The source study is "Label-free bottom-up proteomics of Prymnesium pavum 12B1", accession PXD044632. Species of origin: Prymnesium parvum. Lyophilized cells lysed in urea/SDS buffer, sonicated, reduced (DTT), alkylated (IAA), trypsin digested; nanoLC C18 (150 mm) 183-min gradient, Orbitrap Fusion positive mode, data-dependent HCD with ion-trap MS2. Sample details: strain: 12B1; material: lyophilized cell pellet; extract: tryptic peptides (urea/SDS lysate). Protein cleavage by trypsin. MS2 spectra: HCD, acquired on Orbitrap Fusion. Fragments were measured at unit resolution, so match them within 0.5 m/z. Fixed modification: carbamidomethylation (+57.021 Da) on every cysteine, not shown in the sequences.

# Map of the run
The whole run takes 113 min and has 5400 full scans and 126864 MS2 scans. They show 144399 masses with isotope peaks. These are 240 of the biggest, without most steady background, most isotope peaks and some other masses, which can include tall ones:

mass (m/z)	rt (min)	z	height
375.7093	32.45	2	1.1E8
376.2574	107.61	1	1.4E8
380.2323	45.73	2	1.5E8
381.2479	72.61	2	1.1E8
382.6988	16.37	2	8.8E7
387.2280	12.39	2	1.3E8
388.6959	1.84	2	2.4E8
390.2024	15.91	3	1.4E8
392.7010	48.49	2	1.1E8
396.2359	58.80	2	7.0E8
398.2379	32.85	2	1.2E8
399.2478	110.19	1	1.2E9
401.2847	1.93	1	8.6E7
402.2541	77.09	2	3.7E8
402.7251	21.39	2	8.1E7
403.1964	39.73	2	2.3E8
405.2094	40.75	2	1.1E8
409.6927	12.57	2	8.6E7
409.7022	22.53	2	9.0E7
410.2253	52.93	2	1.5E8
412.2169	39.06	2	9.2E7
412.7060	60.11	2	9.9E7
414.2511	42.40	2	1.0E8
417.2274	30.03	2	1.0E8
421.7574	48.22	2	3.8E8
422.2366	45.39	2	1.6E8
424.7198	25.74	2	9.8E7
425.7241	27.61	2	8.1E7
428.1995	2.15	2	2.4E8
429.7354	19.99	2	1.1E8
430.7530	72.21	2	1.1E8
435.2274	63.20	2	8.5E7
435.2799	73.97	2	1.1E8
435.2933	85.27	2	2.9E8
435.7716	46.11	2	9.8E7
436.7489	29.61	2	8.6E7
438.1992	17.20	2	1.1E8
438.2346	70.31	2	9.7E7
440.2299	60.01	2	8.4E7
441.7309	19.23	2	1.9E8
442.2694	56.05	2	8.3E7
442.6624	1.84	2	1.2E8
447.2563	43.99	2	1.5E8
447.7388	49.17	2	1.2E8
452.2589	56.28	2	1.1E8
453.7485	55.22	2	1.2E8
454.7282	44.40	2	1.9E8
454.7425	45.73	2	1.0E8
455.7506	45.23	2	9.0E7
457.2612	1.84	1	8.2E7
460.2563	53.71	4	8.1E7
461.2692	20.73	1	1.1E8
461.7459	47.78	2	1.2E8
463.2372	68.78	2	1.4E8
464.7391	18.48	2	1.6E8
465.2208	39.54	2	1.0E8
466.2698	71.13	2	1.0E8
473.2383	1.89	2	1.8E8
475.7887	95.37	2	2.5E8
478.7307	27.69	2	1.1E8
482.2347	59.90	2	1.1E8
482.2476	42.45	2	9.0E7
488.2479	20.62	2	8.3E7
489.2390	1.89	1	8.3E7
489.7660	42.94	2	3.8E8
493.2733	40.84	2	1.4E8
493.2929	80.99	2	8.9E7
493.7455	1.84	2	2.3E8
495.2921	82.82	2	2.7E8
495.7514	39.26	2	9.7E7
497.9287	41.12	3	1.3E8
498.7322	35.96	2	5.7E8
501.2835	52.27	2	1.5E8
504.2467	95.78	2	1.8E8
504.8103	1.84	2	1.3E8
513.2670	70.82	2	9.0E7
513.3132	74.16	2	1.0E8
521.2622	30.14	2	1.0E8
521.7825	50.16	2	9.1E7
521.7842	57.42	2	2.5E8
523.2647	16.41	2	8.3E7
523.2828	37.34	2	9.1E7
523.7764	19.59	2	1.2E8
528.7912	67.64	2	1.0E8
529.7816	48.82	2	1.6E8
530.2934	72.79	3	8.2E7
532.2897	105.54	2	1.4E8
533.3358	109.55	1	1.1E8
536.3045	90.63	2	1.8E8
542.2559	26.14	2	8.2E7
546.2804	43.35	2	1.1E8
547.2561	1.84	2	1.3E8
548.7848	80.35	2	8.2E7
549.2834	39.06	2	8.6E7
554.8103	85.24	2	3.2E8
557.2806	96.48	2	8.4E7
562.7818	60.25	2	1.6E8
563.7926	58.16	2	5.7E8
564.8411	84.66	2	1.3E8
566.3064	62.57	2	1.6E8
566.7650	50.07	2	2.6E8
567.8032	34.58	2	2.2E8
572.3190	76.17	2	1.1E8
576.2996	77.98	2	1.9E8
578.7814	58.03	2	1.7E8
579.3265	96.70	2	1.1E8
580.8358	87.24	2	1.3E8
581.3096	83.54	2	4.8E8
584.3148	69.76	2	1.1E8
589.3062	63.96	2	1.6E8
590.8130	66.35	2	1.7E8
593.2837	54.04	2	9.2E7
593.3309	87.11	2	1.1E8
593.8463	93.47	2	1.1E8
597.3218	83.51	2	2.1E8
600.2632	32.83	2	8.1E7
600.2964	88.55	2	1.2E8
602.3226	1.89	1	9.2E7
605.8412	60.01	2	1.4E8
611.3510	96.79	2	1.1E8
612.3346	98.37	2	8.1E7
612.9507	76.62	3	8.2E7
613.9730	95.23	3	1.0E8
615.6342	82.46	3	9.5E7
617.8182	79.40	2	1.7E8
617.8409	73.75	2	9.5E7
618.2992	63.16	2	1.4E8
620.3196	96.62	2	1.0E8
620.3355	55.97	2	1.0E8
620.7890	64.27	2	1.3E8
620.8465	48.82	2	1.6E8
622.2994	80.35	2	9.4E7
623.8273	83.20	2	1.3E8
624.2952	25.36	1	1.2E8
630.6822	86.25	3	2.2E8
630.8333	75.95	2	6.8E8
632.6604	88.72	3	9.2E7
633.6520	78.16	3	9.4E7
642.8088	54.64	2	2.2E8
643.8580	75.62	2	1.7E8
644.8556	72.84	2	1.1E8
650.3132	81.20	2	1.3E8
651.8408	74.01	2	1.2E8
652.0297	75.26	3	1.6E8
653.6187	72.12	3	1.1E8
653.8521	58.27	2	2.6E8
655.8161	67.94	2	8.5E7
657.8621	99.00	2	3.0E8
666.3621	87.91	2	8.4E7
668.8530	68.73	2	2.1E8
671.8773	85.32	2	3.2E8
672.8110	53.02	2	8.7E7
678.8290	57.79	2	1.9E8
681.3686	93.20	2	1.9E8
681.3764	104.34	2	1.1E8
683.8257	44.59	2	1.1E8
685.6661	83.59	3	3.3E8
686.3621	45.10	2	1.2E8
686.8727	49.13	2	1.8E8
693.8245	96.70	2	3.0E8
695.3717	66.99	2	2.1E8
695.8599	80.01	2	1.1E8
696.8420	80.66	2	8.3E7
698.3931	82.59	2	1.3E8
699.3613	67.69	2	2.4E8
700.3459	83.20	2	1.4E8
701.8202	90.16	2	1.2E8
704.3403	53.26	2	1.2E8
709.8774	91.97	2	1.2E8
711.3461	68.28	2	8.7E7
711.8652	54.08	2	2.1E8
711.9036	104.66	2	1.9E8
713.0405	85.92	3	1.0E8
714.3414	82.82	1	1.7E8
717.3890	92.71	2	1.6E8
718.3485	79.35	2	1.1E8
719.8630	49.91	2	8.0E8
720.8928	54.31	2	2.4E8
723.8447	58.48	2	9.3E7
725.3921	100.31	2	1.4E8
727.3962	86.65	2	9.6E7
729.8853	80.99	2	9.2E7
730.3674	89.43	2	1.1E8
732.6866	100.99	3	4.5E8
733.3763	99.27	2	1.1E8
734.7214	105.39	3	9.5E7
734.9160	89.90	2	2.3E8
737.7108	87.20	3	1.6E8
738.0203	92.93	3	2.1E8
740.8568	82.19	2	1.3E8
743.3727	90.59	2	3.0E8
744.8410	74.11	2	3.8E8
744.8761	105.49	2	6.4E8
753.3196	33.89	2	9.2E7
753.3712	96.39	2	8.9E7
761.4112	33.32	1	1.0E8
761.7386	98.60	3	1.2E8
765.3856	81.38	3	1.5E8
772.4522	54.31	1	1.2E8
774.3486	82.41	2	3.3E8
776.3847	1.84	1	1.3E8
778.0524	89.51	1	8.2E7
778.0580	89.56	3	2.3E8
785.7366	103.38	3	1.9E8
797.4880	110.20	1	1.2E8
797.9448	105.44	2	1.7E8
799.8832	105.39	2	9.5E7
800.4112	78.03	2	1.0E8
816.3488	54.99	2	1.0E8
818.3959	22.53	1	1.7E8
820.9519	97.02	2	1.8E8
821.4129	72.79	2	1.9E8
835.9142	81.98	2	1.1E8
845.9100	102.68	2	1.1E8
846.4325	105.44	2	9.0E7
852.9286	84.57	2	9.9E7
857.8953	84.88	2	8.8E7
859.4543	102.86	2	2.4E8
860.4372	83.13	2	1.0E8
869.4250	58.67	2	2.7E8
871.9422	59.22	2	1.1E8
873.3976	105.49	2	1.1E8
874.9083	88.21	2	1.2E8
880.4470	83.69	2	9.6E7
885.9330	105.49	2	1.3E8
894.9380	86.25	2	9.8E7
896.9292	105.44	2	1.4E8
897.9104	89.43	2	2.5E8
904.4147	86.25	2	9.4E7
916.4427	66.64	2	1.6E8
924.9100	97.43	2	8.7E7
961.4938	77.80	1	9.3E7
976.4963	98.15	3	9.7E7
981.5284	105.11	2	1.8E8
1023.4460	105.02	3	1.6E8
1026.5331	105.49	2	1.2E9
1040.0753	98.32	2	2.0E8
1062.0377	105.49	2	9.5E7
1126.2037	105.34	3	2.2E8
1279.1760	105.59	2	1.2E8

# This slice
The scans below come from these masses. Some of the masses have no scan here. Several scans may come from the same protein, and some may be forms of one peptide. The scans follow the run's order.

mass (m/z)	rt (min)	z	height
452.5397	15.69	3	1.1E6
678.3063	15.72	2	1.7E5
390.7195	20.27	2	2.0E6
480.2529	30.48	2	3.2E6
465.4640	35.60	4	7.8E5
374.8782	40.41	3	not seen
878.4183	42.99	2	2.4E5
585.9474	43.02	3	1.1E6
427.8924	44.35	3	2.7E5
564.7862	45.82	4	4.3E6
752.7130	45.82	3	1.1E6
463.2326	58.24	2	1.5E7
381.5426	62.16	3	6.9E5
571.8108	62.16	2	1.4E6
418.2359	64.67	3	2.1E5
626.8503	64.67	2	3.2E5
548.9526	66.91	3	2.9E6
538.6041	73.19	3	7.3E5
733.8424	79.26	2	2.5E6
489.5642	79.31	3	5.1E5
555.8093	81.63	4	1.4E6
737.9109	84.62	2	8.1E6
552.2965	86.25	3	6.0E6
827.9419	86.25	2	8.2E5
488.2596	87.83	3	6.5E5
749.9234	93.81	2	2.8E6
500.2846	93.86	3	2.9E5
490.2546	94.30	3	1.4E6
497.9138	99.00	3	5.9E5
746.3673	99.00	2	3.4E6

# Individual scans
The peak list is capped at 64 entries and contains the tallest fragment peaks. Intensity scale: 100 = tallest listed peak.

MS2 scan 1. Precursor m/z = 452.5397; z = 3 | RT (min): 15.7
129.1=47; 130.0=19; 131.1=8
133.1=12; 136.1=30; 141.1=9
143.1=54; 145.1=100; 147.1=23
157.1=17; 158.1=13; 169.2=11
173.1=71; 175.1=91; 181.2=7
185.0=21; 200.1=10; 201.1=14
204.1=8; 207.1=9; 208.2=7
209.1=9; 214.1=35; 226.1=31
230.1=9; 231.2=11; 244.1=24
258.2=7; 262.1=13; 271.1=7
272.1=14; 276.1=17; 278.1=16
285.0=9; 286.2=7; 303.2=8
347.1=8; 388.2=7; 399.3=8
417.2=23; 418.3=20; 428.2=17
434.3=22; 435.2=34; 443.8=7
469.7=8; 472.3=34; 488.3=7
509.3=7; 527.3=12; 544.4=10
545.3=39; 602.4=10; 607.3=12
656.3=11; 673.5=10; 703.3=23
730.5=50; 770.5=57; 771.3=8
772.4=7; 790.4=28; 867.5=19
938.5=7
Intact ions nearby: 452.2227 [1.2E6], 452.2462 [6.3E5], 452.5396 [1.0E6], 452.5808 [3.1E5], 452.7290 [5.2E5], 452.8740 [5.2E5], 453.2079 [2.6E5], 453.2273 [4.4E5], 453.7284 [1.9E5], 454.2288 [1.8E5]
Plausible peptides:
1) AACDAHGEQLQR (confidence 0.99)
From: Choline/carnitine acyltransferase domain-containing protein (AB1Y20_020186, A0AB34JXE7)
Fragment assignments: 143.1 is b2+; 157.1 is y1-H2O+; 175.1 is y1+; 303.2 is y2+; 434.3 is y7++; 469.7 is y8++; 527.3 is b10++ or y9++; 544.4 is y4+; 607.3 is y10++; 673.5 is y5+; 730.5 is y6+; 867.5 is y7+; 938.5 is y8+

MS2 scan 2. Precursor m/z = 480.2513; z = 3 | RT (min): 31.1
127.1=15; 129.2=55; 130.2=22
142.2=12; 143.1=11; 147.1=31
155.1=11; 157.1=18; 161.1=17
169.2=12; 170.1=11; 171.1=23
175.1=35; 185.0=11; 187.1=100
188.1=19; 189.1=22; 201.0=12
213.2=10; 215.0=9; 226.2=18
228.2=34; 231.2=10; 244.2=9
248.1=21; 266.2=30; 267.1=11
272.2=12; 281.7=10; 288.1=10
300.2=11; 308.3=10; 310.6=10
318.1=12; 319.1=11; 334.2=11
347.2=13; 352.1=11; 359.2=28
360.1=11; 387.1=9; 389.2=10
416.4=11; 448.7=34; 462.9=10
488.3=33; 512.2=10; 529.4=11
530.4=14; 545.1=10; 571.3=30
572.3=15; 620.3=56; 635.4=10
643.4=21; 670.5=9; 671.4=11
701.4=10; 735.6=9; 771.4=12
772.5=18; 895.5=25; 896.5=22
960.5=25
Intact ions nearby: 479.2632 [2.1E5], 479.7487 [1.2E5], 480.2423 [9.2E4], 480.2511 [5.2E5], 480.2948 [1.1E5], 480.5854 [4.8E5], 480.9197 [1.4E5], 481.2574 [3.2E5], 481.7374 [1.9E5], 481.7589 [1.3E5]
Plausible peptides:
1) DVHKPQVM[+15.9949]EALR (confidence 0.99)
From: Ribosomal protein L10e/L16 domain-containing protein (AB1Y20_003909, A0AB34J8C3)
Fragment assignments: 157.1 is y1-H2O+; 175.1 is y1+; 187.1 is a2+; 215.0 is b2+; 288.1 is y2+; 318.1 is y5++ or b8+++; 334.2 is b3-H2O+; 352.1 is b3+; 359.2 is y3+; 488.3 is y4+; 635.4 is y5+

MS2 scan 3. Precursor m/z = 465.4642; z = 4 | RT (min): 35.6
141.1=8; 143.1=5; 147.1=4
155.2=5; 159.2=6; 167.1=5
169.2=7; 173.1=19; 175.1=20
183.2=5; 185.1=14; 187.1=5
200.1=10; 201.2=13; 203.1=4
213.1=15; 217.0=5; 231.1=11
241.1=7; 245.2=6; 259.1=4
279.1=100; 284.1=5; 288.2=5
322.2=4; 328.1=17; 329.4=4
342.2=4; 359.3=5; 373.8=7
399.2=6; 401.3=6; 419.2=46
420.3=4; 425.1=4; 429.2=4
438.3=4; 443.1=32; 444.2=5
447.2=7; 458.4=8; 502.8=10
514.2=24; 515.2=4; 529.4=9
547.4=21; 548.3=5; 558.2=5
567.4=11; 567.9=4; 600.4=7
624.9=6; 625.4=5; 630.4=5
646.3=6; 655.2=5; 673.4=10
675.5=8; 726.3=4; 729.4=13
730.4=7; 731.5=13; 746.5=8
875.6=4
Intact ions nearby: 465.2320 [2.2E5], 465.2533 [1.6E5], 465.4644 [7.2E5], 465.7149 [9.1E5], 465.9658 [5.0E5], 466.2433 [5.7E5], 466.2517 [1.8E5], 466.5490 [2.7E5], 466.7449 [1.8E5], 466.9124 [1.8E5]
Plausible peptides:
1) APDDDPDEEEAKKPFR (confidence 0.99)
From: AAA+ ATPase domain-containing protein (AB1Y20_010196, A0AB34K2Y4)
Fragment assignments: 141.1 is a2+; 169.2 is b2+; 175.1 is y1+; 200.1 is b4++; 284.1 is b3+; 322.2 is y2+; 399.2 is b4+; 401.3 is y3-H2O+; 419.2 is y3+; 420.3 is y3+ iso1; 502.8 is y8++; 514.2 is b5+; 515.2 is b5+ iso1; 529.4 is y4-H2O+; 547.4 is y4+; 567.4 is y9++; 624.9 is y10++; 673.4 is y11++; 675.5 is y5+; 726.3 is b7+; 729.4 is y6-NH3+; 730.4 is y6-NH3+ iso1; 746.5 is y6+; 875.6 is y7+

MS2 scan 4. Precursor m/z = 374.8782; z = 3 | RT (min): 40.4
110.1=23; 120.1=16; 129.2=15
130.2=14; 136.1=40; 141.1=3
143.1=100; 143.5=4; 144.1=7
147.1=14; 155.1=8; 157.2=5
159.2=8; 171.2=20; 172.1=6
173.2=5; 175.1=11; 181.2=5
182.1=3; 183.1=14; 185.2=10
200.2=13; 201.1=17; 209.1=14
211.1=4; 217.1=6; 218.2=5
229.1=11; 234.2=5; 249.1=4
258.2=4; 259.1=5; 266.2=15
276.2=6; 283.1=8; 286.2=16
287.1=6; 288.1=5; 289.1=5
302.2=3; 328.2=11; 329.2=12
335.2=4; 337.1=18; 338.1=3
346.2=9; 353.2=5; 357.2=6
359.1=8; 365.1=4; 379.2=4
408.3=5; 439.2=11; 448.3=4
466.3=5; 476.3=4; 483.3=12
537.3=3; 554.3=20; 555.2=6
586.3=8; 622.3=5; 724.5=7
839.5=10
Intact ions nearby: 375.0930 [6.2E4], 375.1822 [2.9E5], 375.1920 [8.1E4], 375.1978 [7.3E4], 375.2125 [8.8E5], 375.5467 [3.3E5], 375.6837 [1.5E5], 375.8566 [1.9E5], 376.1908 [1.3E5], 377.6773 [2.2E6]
Plausible peptides:
1) AVLDGIAHQAK (confidence 0.99)
From: glycerol kinase (AB1Y20_011420, A0AB34IQ28)
Fragment assignments: 110.1 is imm. H; 129.2 is y1-H2O+; 143.1 is a2+; 147.1 is y1+; 171.2 is b2+; 200.2 is y2-H2O+ or b4++; 201.1 is y2-NH3+; 229.1 is b5++; 266.2 is b3-H2O+; 328.2 is y3-H2O+; 329.2 is y3-NH3+; 346.2 is y3+; 466.3 is y4-NH3+; 483.3 is y4+; 554.3 is y5+; 555.2 is y5+ iso1; 622.3 is b7-H2O+; 724.5 is y7+; 839.5 is y8+

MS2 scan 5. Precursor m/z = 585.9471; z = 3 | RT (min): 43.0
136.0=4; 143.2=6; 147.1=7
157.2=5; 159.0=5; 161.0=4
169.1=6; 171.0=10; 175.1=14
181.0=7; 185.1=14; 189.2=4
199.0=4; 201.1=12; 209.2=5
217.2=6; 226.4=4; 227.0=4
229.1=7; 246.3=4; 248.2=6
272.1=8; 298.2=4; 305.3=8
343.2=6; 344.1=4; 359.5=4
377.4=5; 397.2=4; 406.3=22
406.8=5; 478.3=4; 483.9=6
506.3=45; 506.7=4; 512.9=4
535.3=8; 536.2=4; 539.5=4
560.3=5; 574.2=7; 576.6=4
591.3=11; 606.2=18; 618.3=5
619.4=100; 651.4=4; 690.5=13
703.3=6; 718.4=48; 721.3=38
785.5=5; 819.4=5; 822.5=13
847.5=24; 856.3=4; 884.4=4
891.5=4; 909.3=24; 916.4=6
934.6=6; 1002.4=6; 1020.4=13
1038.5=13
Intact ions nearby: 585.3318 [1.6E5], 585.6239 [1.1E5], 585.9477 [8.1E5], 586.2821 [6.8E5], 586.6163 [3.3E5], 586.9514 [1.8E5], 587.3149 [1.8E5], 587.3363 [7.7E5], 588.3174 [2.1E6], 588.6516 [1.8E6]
Plausible peptides:
1) RYGEIVESTDAETGTK (confidence 0.99)
From: Uncharacterized protein (AB1Y20_006771, A0AB34J1B5)
Fragment assignments: 136.0 is imm. Y; 147.1 is y1+; 189.2 is b3++; 248.2 is y2+; 305.3 is y3+; 406.3 is y4+; 478.3 is a4+; 506.3 is b4+; 535.3 is y5+; 536.2 is y5+ iso1; 591.3 is a5+; 606.2 is y6+; 619.4 is b5+; 690.5 is y13++ or a6+; 718.4 is b6+; 721.3 is y7+; 822.5 is y8+; 847.5 is b7+; 909.3 is y9+; 934.6 is b8+; 1038.5 is y10+

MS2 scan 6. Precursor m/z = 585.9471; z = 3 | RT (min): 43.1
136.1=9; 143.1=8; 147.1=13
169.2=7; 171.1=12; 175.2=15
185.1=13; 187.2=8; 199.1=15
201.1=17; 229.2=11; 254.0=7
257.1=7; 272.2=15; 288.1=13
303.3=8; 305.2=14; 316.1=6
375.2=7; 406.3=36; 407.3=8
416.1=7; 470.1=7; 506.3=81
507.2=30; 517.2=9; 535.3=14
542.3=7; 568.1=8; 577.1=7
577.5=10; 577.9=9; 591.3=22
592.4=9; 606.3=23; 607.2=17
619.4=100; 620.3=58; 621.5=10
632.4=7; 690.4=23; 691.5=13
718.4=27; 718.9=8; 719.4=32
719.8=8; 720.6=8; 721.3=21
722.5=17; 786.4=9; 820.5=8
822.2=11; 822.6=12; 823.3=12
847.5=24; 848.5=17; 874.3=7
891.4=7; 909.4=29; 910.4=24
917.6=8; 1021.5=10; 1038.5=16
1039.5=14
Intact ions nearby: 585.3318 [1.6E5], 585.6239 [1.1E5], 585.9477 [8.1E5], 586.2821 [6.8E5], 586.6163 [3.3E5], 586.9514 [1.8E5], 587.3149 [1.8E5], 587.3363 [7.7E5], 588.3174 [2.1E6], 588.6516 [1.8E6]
Same precursor as scan 5 and at about the same time. Recurring here: scan 5's y1+, y3+, y4+, y5+, y6+, y7+, y9+ and y10+.
Plausible peptides:
1) RYGEIVESTDAETGTK (confidence 0.99)
From: Uncharacterized protein (AB1Y20_006771, A0AB34J1B5)
Fragment assignments: 136.1 is imm. Y; 147.1 is y1+; 288.1 is y3-NH3+; 305.2 is y3+; 406.3 is y4+; 407.3 is y4+ iso1; 506.3 is b4+; 507.2 is b4+ iso1; 535.3 is y5+; 591.3 is a5+; 606.3 is y6+; 619.4 is b5+; 690.4 is y13++; 718.4 is b6+; 718.9 is y14++; 721.3 is y7+; 847.5 is b7+; 848.5 is b7+ iso1; 891.4 is y9-H2O+; 909.4 is y9+; 1021.5 is y10-NH3+; 1038.5 is y10+

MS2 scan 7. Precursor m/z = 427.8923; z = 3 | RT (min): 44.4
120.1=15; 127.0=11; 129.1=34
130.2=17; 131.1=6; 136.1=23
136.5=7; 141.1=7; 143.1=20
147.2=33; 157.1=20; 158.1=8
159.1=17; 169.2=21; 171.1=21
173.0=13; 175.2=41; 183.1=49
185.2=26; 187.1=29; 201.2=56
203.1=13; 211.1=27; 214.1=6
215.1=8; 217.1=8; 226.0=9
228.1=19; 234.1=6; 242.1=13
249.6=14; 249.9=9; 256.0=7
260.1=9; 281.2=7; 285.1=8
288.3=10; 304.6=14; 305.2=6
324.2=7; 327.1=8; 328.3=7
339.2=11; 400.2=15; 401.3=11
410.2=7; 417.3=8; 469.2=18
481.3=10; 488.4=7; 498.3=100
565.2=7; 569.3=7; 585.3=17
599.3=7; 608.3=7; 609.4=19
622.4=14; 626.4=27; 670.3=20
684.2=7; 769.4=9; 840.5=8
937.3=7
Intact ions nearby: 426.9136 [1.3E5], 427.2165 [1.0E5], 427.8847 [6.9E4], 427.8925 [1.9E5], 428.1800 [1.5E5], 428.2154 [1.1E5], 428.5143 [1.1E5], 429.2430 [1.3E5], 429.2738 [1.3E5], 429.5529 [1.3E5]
Plausible peptides:
1) VGTSPAVATHWR (confidence 0.99)
From: Amidase domain-containing protein (AB1Y20_003388, A0AB34JBQ0)
Fragment assignments: 129.1 is a2+; 157.1 is b2+; 159.1 is imm. W; 175.2 is y1+; 249.9 is y3++; 327.1 is b4-H2O+; 469.2 is y8++; 481.3 is y3-NH3+; 498.3 is y3+; 599.3 is y4+; 670.3 is y5+; 769.4 is y6+; 840.5 is y7+; 937.3 is y8+

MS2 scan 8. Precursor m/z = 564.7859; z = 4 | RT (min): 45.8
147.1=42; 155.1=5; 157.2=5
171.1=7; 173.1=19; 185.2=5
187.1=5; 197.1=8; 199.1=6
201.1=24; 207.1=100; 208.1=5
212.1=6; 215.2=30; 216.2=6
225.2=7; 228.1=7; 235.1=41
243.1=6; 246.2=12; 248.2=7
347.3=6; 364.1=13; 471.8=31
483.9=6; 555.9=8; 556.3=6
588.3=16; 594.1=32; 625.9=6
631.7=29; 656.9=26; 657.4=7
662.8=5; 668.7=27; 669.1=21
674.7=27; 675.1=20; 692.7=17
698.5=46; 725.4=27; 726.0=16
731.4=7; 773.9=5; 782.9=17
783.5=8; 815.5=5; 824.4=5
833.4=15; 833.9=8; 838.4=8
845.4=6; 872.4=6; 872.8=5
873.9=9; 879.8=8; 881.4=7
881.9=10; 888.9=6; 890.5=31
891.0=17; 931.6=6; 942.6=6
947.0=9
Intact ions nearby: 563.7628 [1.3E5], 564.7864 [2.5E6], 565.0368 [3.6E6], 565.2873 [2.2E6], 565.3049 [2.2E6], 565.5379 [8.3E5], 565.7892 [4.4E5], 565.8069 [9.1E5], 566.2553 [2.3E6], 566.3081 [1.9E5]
Plausible peptides:
1) YAEINTDHGLNRPTAGAQTVK (confidence 0.99)
From: Glutathione transferase (AB1Y20_006042, A0AB34J249)
Fragment assignments: 147.1 is y1+; 207.1 is a2+; 235.1 is b2+; 246.2 is y2+; 347.3 is y3+; 364.1 is b3+; 594.1 is y17+++; 656.9 is y13++; 675.1 is y19+++; 698.5 is y20+++; 725.4 is y14++; 782.9 is y15++ or b14-H2O++; 833.4 is y16++; 890.5 is y17++

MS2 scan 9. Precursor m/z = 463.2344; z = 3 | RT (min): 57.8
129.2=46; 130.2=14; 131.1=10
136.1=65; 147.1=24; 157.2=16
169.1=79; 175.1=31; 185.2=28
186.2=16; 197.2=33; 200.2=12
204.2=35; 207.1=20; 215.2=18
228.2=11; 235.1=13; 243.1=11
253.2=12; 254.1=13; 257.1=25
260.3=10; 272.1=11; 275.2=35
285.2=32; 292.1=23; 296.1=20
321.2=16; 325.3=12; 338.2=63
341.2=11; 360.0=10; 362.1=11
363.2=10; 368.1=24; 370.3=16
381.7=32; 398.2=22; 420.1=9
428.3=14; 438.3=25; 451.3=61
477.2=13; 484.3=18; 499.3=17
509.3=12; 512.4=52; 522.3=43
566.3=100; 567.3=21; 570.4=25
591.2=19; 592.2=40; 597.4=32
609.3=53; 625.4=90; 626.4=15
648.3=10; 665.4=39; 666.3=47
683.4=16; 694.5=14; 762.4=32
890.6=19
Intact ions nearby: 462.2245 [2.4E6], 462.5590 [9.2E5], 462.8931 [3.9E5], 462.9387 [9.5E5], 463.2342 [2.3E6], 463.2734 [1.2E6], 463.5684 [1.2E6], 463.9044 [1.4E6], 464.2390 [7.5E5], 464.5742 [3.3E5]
Plausible peptides:
1) QIHDDLGSAIYR (confidence 0.99)
From: Uncharacterized protein (AB1Y20_003908, A0AB34J558)
Fragment assignments: 136.1 is imm. Y; 175.1 is y1+; 321.2 is y2-NH3+; 338.2 is y2+; 362.1 is b6++ or b3-NH3+; 451.3 is y3+; 477.2 is b4-NH3+; 522.3 is y4+; 591.2 is b5-H2O+; 592.2 is b5-NH3+; 609.3 is y5+; 666.3 is y6+

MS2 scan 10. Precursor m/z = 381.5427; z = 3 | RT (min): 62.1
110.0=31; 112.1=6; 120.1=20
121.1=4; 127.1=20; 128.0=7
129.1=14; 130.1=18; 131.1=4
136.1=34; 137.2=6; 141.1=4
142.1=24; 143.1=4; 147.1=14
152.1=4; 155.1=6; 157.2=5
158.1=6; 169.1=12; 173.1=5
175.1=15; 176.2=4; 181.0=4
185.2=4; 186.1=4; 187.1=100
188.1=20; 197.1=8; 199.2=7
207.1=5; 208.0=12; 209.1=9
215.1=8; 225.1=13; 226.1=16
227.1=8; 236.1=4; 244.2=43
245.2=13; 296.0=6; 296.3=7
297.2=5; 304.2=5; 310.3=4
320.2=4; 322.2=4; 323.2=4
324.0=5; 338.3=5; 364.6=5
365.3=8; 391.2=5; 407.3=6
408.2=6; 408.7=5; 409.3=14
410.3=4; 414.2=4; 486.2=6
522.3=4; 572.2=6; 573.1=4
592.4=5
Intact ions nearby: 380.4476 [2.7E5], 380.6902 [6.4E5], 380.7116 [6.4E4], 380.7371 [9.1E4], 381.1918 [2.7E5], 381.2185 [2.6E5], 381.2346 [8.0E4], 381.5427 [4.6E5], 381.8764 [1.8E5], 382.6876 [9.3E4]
Plausible peptides:
1) DVLSHALYPK (confidence 0.99)
From: pyruvate carboxylase (AB1Y20_022075, A0AB34JG84)
Fragment assignments: 110.0 is imm. H; 129.1 is y1-H2O+; 130.1 is y1-NH3+; 136.1 is imm. Y; 147.1 is y1+; 187.1 is a2+; 197.1 is b2-H2O+; 215.1 is b2+; 226.1 is y2-H2O+; 244.2 is y2+; 407.3 is y3+

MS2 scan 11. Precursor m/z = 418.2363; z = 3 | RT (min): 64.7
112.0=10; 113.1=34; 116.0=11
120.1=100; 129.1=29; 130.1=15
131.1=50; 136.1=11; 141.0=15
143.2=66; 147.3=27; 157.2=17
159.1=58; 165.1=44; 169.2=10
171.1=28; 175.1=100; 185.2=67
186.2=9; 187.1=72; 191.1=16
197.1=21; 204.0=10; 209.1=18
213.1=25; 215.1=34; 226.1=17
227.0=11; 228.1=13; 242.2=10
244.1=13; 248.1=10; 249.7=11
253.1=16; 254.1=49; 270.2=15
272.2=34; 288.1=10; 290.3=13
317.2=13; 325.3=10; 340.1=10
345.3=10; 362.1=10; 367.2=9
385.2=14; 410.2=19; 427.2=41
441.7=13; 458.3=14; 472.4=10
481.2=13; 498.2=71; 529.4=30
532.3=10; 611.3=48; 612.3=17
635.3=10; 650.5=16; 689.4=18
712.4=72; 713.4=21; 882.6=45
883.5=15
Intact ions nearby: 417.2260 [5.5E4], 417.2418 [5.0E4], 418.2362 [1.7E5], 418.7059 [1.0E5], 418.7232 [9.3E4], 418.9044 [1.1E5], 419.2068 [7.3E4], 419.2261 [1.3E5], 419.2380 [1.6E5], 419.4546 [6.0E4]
Plausible peptides:
1) GTLVGLTLAHDR (confidence 0.99)
From: glycerol kinase (AB1Y20_011420, A0AB34IQ28)
Fragment assignments: 131.1 is a2+; 141.0 is b2-H2O+; 159.1 is b2+; 175.1 is y1+; 244.1 is a3+; 249.7 is y4++; 254.1 is b3-H2O+; 272.2 is b3+; 290.3 is y2+; 410.2 is y3-NH3+ or b5-H2O+; 427.2 is y3+; 441.7 is y8++; 481.2 is y4-NH3+; 498.2 is y4+; 611.3 is y5+; 612.3 is y5+ iso1; 712.4 is y6+; 713.4 is y6+ iso1; 882.6 is y8+; 883.5 is y8+ iso1

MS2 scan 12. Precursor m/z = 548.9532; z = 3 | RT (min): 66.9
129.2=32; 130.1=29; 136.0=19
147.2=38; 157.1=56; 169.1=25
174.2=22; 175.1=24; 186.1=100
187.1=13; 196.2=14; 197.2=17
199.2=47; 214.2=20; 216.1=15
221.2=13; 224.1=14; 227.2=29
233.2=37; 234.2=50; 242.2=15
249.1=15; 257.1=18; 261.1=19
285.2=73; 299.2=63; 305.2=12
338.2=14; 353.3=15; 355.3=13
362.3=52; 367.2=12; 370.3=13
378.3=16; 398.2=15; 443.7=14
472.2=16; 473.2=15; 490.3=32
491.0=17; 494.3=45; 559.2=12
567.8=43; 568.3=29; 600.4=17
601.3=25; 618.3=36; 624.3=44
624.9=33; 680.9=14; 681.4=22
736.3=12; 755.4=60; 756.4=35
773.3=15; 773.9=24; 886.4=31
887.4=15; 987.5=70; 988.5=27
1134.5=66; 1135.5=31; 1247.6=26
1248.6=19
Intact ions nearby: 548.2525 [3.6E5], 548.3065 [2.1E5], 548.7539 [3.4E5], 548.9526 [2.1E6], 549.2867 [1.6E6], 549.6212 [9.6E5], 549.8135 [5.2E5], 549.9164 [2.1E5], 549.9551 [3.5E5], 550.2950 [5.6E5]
Plausible peptides:
1) VGQLLFTMHQQGASK (confidence 0.99)
From: Peptidase C14 caspase domain-containing protein (AB1Y20_017127, A0AB34IBU0)
Fragment assignments: 129.2 is a2+ or y1-H2O+; 147.2 is y1+; 157.1 is b2+; 216.1 is y2-H2O+; 234.2 is y2+; 257.1 is a3+; 285.2 is b3+; 305.2 is y3+; 362.3 is y4+; 370.3 is a4+; 378.3 is y7++; 398.2 is b4+; 443.7 is y8++; 472.2 is y5-H2O+; 490.3 is y5+; 494.3 is y9++; 567.8 is y10++; 600.4 is y6-H2O+; 601.3 is y6-NH3+; 618.3 is y6+; 624.3 is y11++; 680.9 is y12++; 755.4 is y7+; 756.4 is y7+ iso1; 773.3 is y14++; 886.4 is y8+; 887.4 is y8+ iso1; 987.5 is y9+; 988.5 is y9+ iso1; 1134.5 is y10+; 1135.5 is y10+ iso1; 1247.6 is y11+; 1248.6 is y11+ iso1

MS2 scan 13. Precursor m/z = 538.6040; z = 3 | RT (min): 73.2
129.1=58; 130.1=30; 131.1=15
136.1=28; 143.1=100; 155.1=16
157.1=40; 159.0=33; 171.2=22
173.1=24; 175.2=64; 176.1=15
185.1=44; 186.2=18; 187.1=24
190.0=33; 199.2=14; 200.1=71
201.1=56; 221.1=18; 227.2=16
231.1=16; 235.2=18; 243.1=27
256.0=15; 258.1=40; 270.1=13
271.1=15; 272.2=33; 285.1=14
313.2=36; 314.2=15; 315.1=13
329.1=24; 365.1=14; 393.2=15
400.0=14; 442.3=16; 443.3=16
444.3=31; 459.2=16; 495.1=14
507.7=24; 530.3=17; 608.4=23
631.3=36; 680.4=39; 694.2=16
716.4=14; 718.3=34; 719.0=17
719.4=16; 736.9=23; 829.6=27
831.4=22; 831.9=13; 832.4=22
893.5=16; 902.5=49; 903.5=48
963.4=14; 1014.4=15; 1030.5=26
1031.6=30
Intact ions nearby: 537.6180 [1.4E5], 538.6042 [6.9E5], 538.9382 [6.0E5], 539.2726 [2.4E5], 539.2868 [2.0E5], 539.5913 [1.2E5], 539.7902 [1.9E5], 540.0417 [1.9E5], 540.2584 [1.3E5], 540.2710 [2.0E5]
Plausible peptides:
1) AAGAEALQALSHTSMR (confidence 0.99)
From: Selenide, water dikinase (AB1Y20_008423, A0AB34IT71)
Fragment assignments: 143.1 is b2+; 157.1 is y1-H2O+; 175.2 is y1+; 200.1 is b3+; 243.1 is a4+; 271.1 is b4+; 393.2 is y3+; 631.3 is y5+; 718.3 is y6+; 831.4 is y7+; 902.5 is y8+; 1030.5 is y9+

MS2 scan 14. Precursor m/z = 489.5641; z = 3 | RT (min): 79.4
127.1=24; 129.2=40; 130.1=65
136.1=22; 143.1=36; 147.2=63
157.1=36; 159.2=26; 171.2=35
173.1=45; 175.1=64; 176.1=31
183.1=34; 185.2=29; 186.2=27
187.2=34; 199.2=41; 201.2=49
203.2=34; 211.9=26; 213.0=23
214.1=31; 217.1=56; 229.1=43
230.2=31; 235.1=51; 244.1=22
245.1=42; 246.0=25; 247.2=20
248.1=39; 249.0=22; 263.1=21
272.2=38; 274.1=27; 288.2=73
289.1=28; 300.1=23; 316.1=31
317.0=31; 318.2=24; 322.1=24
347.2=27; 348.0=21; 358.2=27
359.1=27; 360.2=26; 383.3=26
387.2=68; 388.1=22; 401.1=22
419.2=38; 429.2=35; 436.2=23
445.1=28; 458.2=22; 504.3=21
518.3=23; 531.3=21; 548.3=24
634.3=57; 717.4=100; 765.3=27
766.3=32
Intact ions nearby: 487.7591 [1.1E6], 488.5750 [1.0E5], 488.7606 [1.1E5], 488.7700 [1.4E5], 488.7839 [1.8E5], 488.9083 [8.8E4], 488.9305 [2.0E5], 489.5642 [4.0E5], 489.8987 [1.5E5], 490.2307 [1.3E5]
Plausible peptides:
1) LDEAAMAMSEAVTK (confidence 0.99)
From: Nucleosome assembly protein (AB1Y20_002231, A0AB34JB57)
Fragment assignments: 147.2 is y1+; 201.2 is a2+; 229.1 is b2+; 248.1 is y2+; 274.1 is y5++; 347.2 is y3+; 358.2 is b3+; 383.3 is y7++; 419.2 is y8++; 429.2 is b4+; 634.3 is y6+; 765.3 is y7+

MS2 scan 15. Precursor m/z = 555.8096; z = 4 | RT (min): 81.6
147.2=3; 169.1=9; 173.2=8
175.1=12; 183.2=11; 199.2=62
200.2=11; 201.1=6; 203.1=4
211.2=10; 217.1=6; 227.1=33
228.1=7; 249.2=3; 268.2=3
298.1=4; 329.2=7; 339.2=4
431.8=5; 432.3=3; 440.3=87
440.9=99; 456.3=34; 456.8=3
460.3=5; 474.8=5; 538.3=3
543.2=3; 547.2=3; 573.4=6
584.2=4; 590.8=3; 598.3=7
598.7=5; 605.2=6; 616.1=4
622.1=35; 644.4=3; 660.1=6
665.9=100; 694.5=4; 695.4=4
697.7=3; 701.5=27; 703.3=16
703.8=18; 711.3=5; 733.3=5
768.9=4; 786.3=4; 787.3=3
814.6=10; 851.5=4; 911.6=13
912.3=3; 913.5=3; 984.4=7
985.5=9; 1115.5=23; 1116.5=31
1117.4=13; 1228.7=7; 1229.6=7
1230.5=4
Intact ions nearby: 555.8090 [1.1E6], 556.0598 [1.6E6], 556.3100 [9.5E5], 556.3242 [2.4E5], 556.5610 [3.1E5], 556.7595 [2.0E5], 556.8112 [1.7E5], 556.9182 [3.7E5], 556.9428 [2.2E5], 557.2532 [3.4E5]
Plausible peptides:
1) ILMATNRPDTLDPALLRPGR (confidence 0.99)
From: AAA+ ATPase domain-containing protein (AB1Y20_010196, A0AB34K2Y4)
Fragment assignments: 175.1 is y1+; 199.2 is a2+; 227.1 is b2+; 329.2 is y3+; 440.3 is y8++; 598.3 is y5+; 622.1 is y17+++; 644.4 is b6+; 694.5 is y6-NH3+; 703.3 is y19+++

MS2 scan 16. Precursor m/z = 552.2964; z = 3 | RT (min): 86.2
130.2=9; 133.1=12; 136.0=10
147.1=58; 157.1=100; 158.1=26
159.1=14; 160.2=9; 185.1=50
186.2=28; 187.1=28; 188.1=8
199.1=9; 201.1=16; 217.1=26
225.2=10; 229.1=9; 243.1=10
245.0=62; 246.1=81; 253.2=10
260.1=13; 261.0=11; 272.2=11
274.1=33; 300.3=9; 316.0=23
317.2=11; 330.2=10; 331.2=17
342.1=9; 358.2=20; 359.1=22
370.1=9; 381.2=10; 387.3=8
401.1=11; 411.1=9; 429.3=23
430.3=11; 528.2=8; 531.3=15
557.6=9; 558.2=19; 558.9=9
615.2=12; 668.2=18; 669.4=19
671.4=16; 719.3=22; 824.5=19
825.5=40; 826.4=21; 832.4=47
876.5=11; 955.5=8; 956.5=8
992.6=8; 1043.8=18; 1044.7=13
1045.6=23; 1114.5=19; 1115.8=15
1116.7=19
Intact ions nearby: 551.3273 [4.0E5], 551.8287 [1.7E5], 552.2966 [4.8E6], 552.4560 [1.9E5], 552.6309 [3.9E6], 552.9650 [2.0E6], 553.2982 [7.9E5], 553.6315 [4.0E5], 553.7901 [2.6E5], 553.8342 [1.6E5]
Plausible peptides:
1) LADELASMGVHSIAIK (confidence 0.99)
From: pyruvate carboxylase (AB1Y20_022075, A0AB34JG84)
Fragment assignments: 147.1 is y1+; 157.1 is a2+; 185.1 is b2+; 260.1 is y2+; 331.2 is y3+; 401.1 is a4+; 411.1 is b4-H2O+; 429.3 is b4+; 531.3 is y5+; 557.6 is y11++; 668.2 is y6+; 824.5 is y8+; 955.5 is y9+

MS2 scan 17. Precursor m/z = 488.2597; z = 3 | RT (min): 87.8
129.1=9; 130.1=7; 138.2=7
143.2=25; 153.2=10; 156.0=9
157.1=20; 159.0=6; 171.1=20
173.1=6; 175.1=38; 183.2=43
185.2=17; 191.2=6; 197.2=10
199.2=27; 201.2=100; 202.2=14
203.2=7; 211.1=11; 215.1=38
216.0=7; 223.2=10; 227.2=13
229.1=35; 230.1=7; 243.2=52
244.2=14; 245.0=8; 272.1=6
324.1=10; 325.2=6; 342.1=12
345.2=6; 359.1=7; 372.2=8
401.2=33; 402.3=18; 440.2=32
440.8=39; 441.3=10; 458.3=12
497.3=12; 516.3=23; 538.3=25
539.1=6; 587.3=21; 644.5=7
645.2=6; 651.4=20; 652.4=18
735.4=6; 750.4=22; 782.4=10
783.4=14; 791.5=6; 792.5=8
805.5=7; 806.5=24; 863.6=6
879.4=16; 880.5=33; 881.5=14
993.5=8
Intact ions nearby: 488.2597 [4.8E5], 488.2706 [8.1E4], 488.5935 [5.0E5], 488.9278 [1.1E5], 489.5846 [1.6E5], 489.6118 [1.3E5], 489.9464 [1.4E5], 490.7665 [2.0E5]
Plausible peptides:
1) EVLELPMLHPER (confidence 0.99)
From: AAA+ ATPase domain-containing protein (AB1Y20_010196, A0AB34K2Y4)
Fragment assignments: 157.1 is y1-H2O+; 175.1 is y1+; 201.2 is a2+; 211.1 is b2-H2O+; 229.1 is b2+; 324.1 is b3-H2O+; 342.1 is b3+; 401.2 is y3+; 440.2 is y7++; 497.3 is y8++; 538.3 is y4+; 539.1 is y4+ iso1; 651.4 is y5+; 782.4 is y6+; 879.4 is y7+

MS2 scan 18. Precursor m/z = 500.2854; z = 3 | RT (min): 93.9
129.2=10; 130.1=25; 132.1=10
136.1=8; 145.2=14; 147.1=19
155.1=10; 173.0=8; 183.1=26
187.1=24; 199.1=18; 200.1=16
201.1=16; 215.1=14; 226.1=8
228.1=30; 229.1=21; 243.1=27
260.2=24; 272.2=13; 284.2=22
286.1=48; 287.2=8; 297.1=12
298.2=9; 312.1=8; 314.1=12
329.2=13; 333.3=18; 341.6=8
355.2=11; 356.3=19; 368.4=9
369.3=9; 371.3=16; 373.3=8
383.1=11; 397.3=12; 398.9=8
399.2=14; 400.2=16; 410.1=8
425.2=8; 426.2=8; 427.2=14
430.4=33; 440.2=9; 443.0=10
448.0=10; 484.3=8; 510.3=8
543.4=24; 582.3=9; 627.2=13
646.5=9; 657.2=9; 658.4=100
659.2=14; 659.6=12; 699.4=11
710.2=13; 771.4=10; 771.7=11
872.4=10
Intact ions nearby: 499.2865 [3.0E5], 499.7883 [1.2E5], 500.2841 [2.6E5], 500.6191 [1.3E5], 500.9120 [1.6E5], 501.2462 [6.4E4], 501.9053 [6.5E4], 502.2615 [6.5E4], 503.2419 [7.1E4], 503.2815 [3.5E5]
Plausible peptides:
1) LNQAEATIDLGLIK (confidence 0.99)
From: Fibronectin type-III domain-containing protein (AB1Y20_011442, A0AB34ILV7)
Fragment assignments: 130.1 is y1-NH3+; 147.1 is y1+; 228.1 is b2+; 260.2 is y2+; 355.2 is y3-H2O+; 356.3 is b3+ or y3-NH3+; 373.3 is y3+; 399.2 is a4+; 427.2 is b4+; 430.4 is y4+; 543.4 is y5+; 627.2 is b6+; 658.4 is y6+; 872.4 is y8+

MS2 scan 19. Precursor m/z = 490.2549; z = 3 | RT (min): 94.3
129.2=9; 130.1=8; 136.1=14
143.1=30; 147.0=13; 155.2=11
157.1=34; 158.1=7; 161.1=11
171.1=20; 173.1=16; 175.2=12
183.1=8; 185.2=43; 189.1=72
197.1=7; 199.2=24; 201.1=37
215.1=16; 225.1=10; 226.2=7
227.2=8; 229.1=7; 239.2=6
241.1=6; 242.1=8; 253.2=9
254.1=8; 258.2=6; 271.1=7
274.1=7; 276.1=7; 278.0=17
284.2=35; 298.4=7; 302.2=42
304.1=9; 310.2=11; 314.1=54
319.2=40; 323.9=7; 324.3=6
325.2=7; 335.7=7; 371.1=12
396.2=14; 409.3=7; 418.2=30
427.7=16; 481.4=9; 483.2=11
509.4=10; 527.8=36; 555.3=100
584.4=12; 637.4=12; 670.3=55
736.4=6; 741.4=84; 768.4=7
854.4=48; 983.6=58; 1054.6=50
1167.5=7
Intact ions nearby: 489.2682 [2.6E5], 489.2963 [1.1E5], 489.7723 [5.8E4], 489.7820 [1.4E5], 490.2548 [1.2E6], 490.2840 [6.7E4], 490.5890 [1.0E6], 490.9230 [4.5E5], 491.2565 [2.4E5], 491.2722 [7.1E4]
Plausible peptides:
1) MGILAELADHVGSR (confidence 0.99)
From: ACT domain-containing protein (AB1Y20_002612, A0AB34J9J7)
Fragment assignments: 157.1 is y1-H2O+; 161.1 is a2+; 171.1 is b2-H2O+; 175.2 is y1+; 189.1 is b2+; 274.1 is a3+; 284.2 is b3-H2O+; 302.2 is b3+; 319.2 is y3+; 335.7 is y6++; 371.1 is y7++; 418.2 is y4+; 427.7 is y8++ or y12+++; 527.8 is y10++; 555.3 is y5+; 584.4 is y11++; 670.3 is y6+; 741.4 is y7+; 854.4 is y8+; 983.6 is y9+; 1054.6 is y10+

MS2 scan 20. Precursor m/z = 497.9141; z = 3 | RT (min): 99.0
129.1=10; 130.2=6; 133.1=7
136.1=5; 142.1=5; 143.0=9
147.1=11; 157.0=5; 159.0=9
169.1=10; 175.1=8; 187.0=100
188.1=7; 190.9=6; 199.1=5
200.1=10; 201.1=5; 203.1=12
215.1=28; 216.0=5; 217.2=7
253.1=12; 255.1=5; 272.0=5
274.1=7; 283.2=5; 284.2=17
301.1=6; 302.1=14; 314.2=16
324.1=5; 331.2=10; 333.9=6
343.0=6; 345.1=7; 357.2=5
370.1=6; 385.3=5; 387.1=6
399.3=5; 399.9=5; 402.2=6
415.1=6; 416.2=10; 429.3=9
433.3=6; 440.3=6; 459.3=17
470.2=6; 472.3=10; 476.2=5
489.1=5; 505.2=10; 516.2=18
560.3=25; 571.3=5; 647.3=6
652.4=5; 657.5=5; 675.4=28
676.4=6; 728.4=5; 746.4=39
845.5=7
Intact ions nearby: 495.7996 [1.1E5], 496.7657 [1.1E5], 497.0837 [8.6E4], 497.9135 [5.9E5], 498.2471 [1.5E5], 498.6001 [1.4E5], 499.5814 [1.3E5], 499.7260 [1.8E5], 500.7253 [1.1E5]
Plausible peptides:
1) DVVDSMVADTGAALK (confidence 0.99)
From: glycerol kinase (AB1Y20_011420, A0AB34IQ28)
Fragment assignments: 129.1 is y1-H2O+; 147.1 is y1+; 187.0 is a2+; 215.1 is b2+; 314.2 is b3+; 331.2 is y3+; 385.3 is y4-NH3+; 402.2 is y4+; 429.3 is b4+; 459.3 is y5+; 516.2 is b5+; 560.3 is y6+; 647.3 is b6+; 675.4 is y7+; 676.4 is y7+ iso1; 746.4 is y8+ or b7+; 845.5 is y9+

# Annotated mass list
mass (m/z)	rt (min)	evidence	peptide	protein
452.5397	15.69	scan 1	AACDAHGEQLQR	Choline/carnitine acyltransferase domain-containing protein (A0AB34JXE7)
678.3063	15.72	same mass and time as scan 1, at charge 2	AACDAHGEQLQR	Choline/carnitine acyltransferase domain-containing protein (A0AB34JXE7)
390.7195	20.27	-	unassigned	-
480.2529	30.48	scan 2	DVHKPQVM[+15.9949]EALR	Ribosomal protein L10e/L16 domain-containing protein (A0AB34J8C3)
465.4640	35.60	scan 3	APDDDPDEEEAKKPFR	AAA+ ATPase domain-containing protein (A0AB34K2Y4)
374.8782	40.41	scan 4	AVLDGIAHQAK	glycerol kinase (A0AB34IQ28)
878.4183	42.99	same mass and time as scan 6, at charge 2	RYGEIVESTDAETGTK	Uncharacterized protein (A0AB34J1B5)
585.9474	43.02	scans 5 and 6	RYGEIVESTDAETGTK	Uncharacterized protein (A0AB34J1B5)
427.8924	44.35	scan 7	VGTSPAVATHWR	Amidase domain-containing protein (A0AB34JBQ0)
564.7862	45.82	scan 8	YAEINTDHGLNRPTAGAQTVK	Glutathione transferase (A0AB34J249)
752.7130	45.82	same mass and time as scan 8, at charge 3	YAEINTDHGLNRPTAGAQTVK	Glutathione transferase (A0AB34J249)
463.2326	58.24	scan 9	QIHDDLGSAIYR	Uncharacterized protein (A0AB34J558)
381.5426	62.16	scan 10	DVLSHALYPK	pyruvate carboxylase (A0AB34JG84)
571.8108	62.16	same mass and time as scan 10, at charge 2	DVLSHALYPK	pyruvate carboxylase (A0AB34JG84)
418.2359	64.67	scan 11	GTLVGLTLAHDR	glycerol kinase (A0AB34IQ28)
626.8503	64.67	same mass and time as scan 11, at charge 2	GTLVGLTLAHDR	glycerol kinase (A0AB34IQ28)
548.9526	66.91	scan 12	VGQLLFTMHQQGASK	Peptidase C14 caspase domain-containing protein (A0AB34IBU0)
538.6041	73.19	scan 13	AAGAEALQALSHTSMR	Selenide, water dikinase (A0AB34IT71)
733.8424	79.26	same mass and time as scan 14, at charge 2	LDEAAMAMSEAVTK	Nucleosome assembly protein (A0AB34JB57)
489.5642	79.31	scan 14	LDEAAMAMSEAVTK	Nucleosome assembly protein (A0AB34JB57)
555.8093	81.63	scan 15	ILMATNRPDTLDPALLRPGR	AAA+ ATPase domain-containing protein (A0AB34K2Y4)
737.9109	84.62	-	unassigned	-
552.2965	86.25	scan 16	LADELASMGVHSIAIK	pyruvate carboxylase (A0AB34JG84)
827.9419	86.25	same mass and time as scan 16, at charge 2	LADELASMGVHSIAIK	pyruvate carboxylase (A0AB34JG84)
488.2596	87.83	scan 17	EVLELPMLHPER	AAA+ ATPase domain-containing protein (A0AB34K2Y4)
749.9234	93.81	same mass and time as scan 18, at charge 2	LNQAEATIDLGLIK	Fibronectin type-III domain-containing protein (A0AB34ILV7)
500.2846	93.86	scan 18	LNQAEATIDLGLIK	Fibronectin type-III domain-containing protein (A0AB34ILV7)
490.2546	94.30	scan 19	MGILAELADHVGSR	ACT domain-containing protein (A0AB34J9J7)
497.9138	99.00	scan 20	DVVDSMVADTGAALK	glycerol kinase (A0AB34IQ28)
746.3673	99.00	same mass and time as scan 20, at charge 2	DVVDSMVADTGAALK	glycerol kinase (A0AB34IQ28)

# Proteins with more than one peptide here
- Scans 3, 15 and 17: 3 peptides of AAA+ ATPase domain-containing protein (AB1Y20_010196, A0AB34K2Y4). These scans cover residues 5-20, 186-197 and 314-333 of its 430 residues.
- Scans 4, 11 and 20: 3 peptides of glycerol kinase (AB1Y20_011420, A0AB34IQ28). These scans cover residues 394-405 and 411-436 of its 533 residues.
- Scans 10 and 16: 2 peptides of pyruvate carboxylase (AB1Y20_022075, A0AB34JG84). These scans cover residues 781-796 and 1066-1075 of its 1240 residues.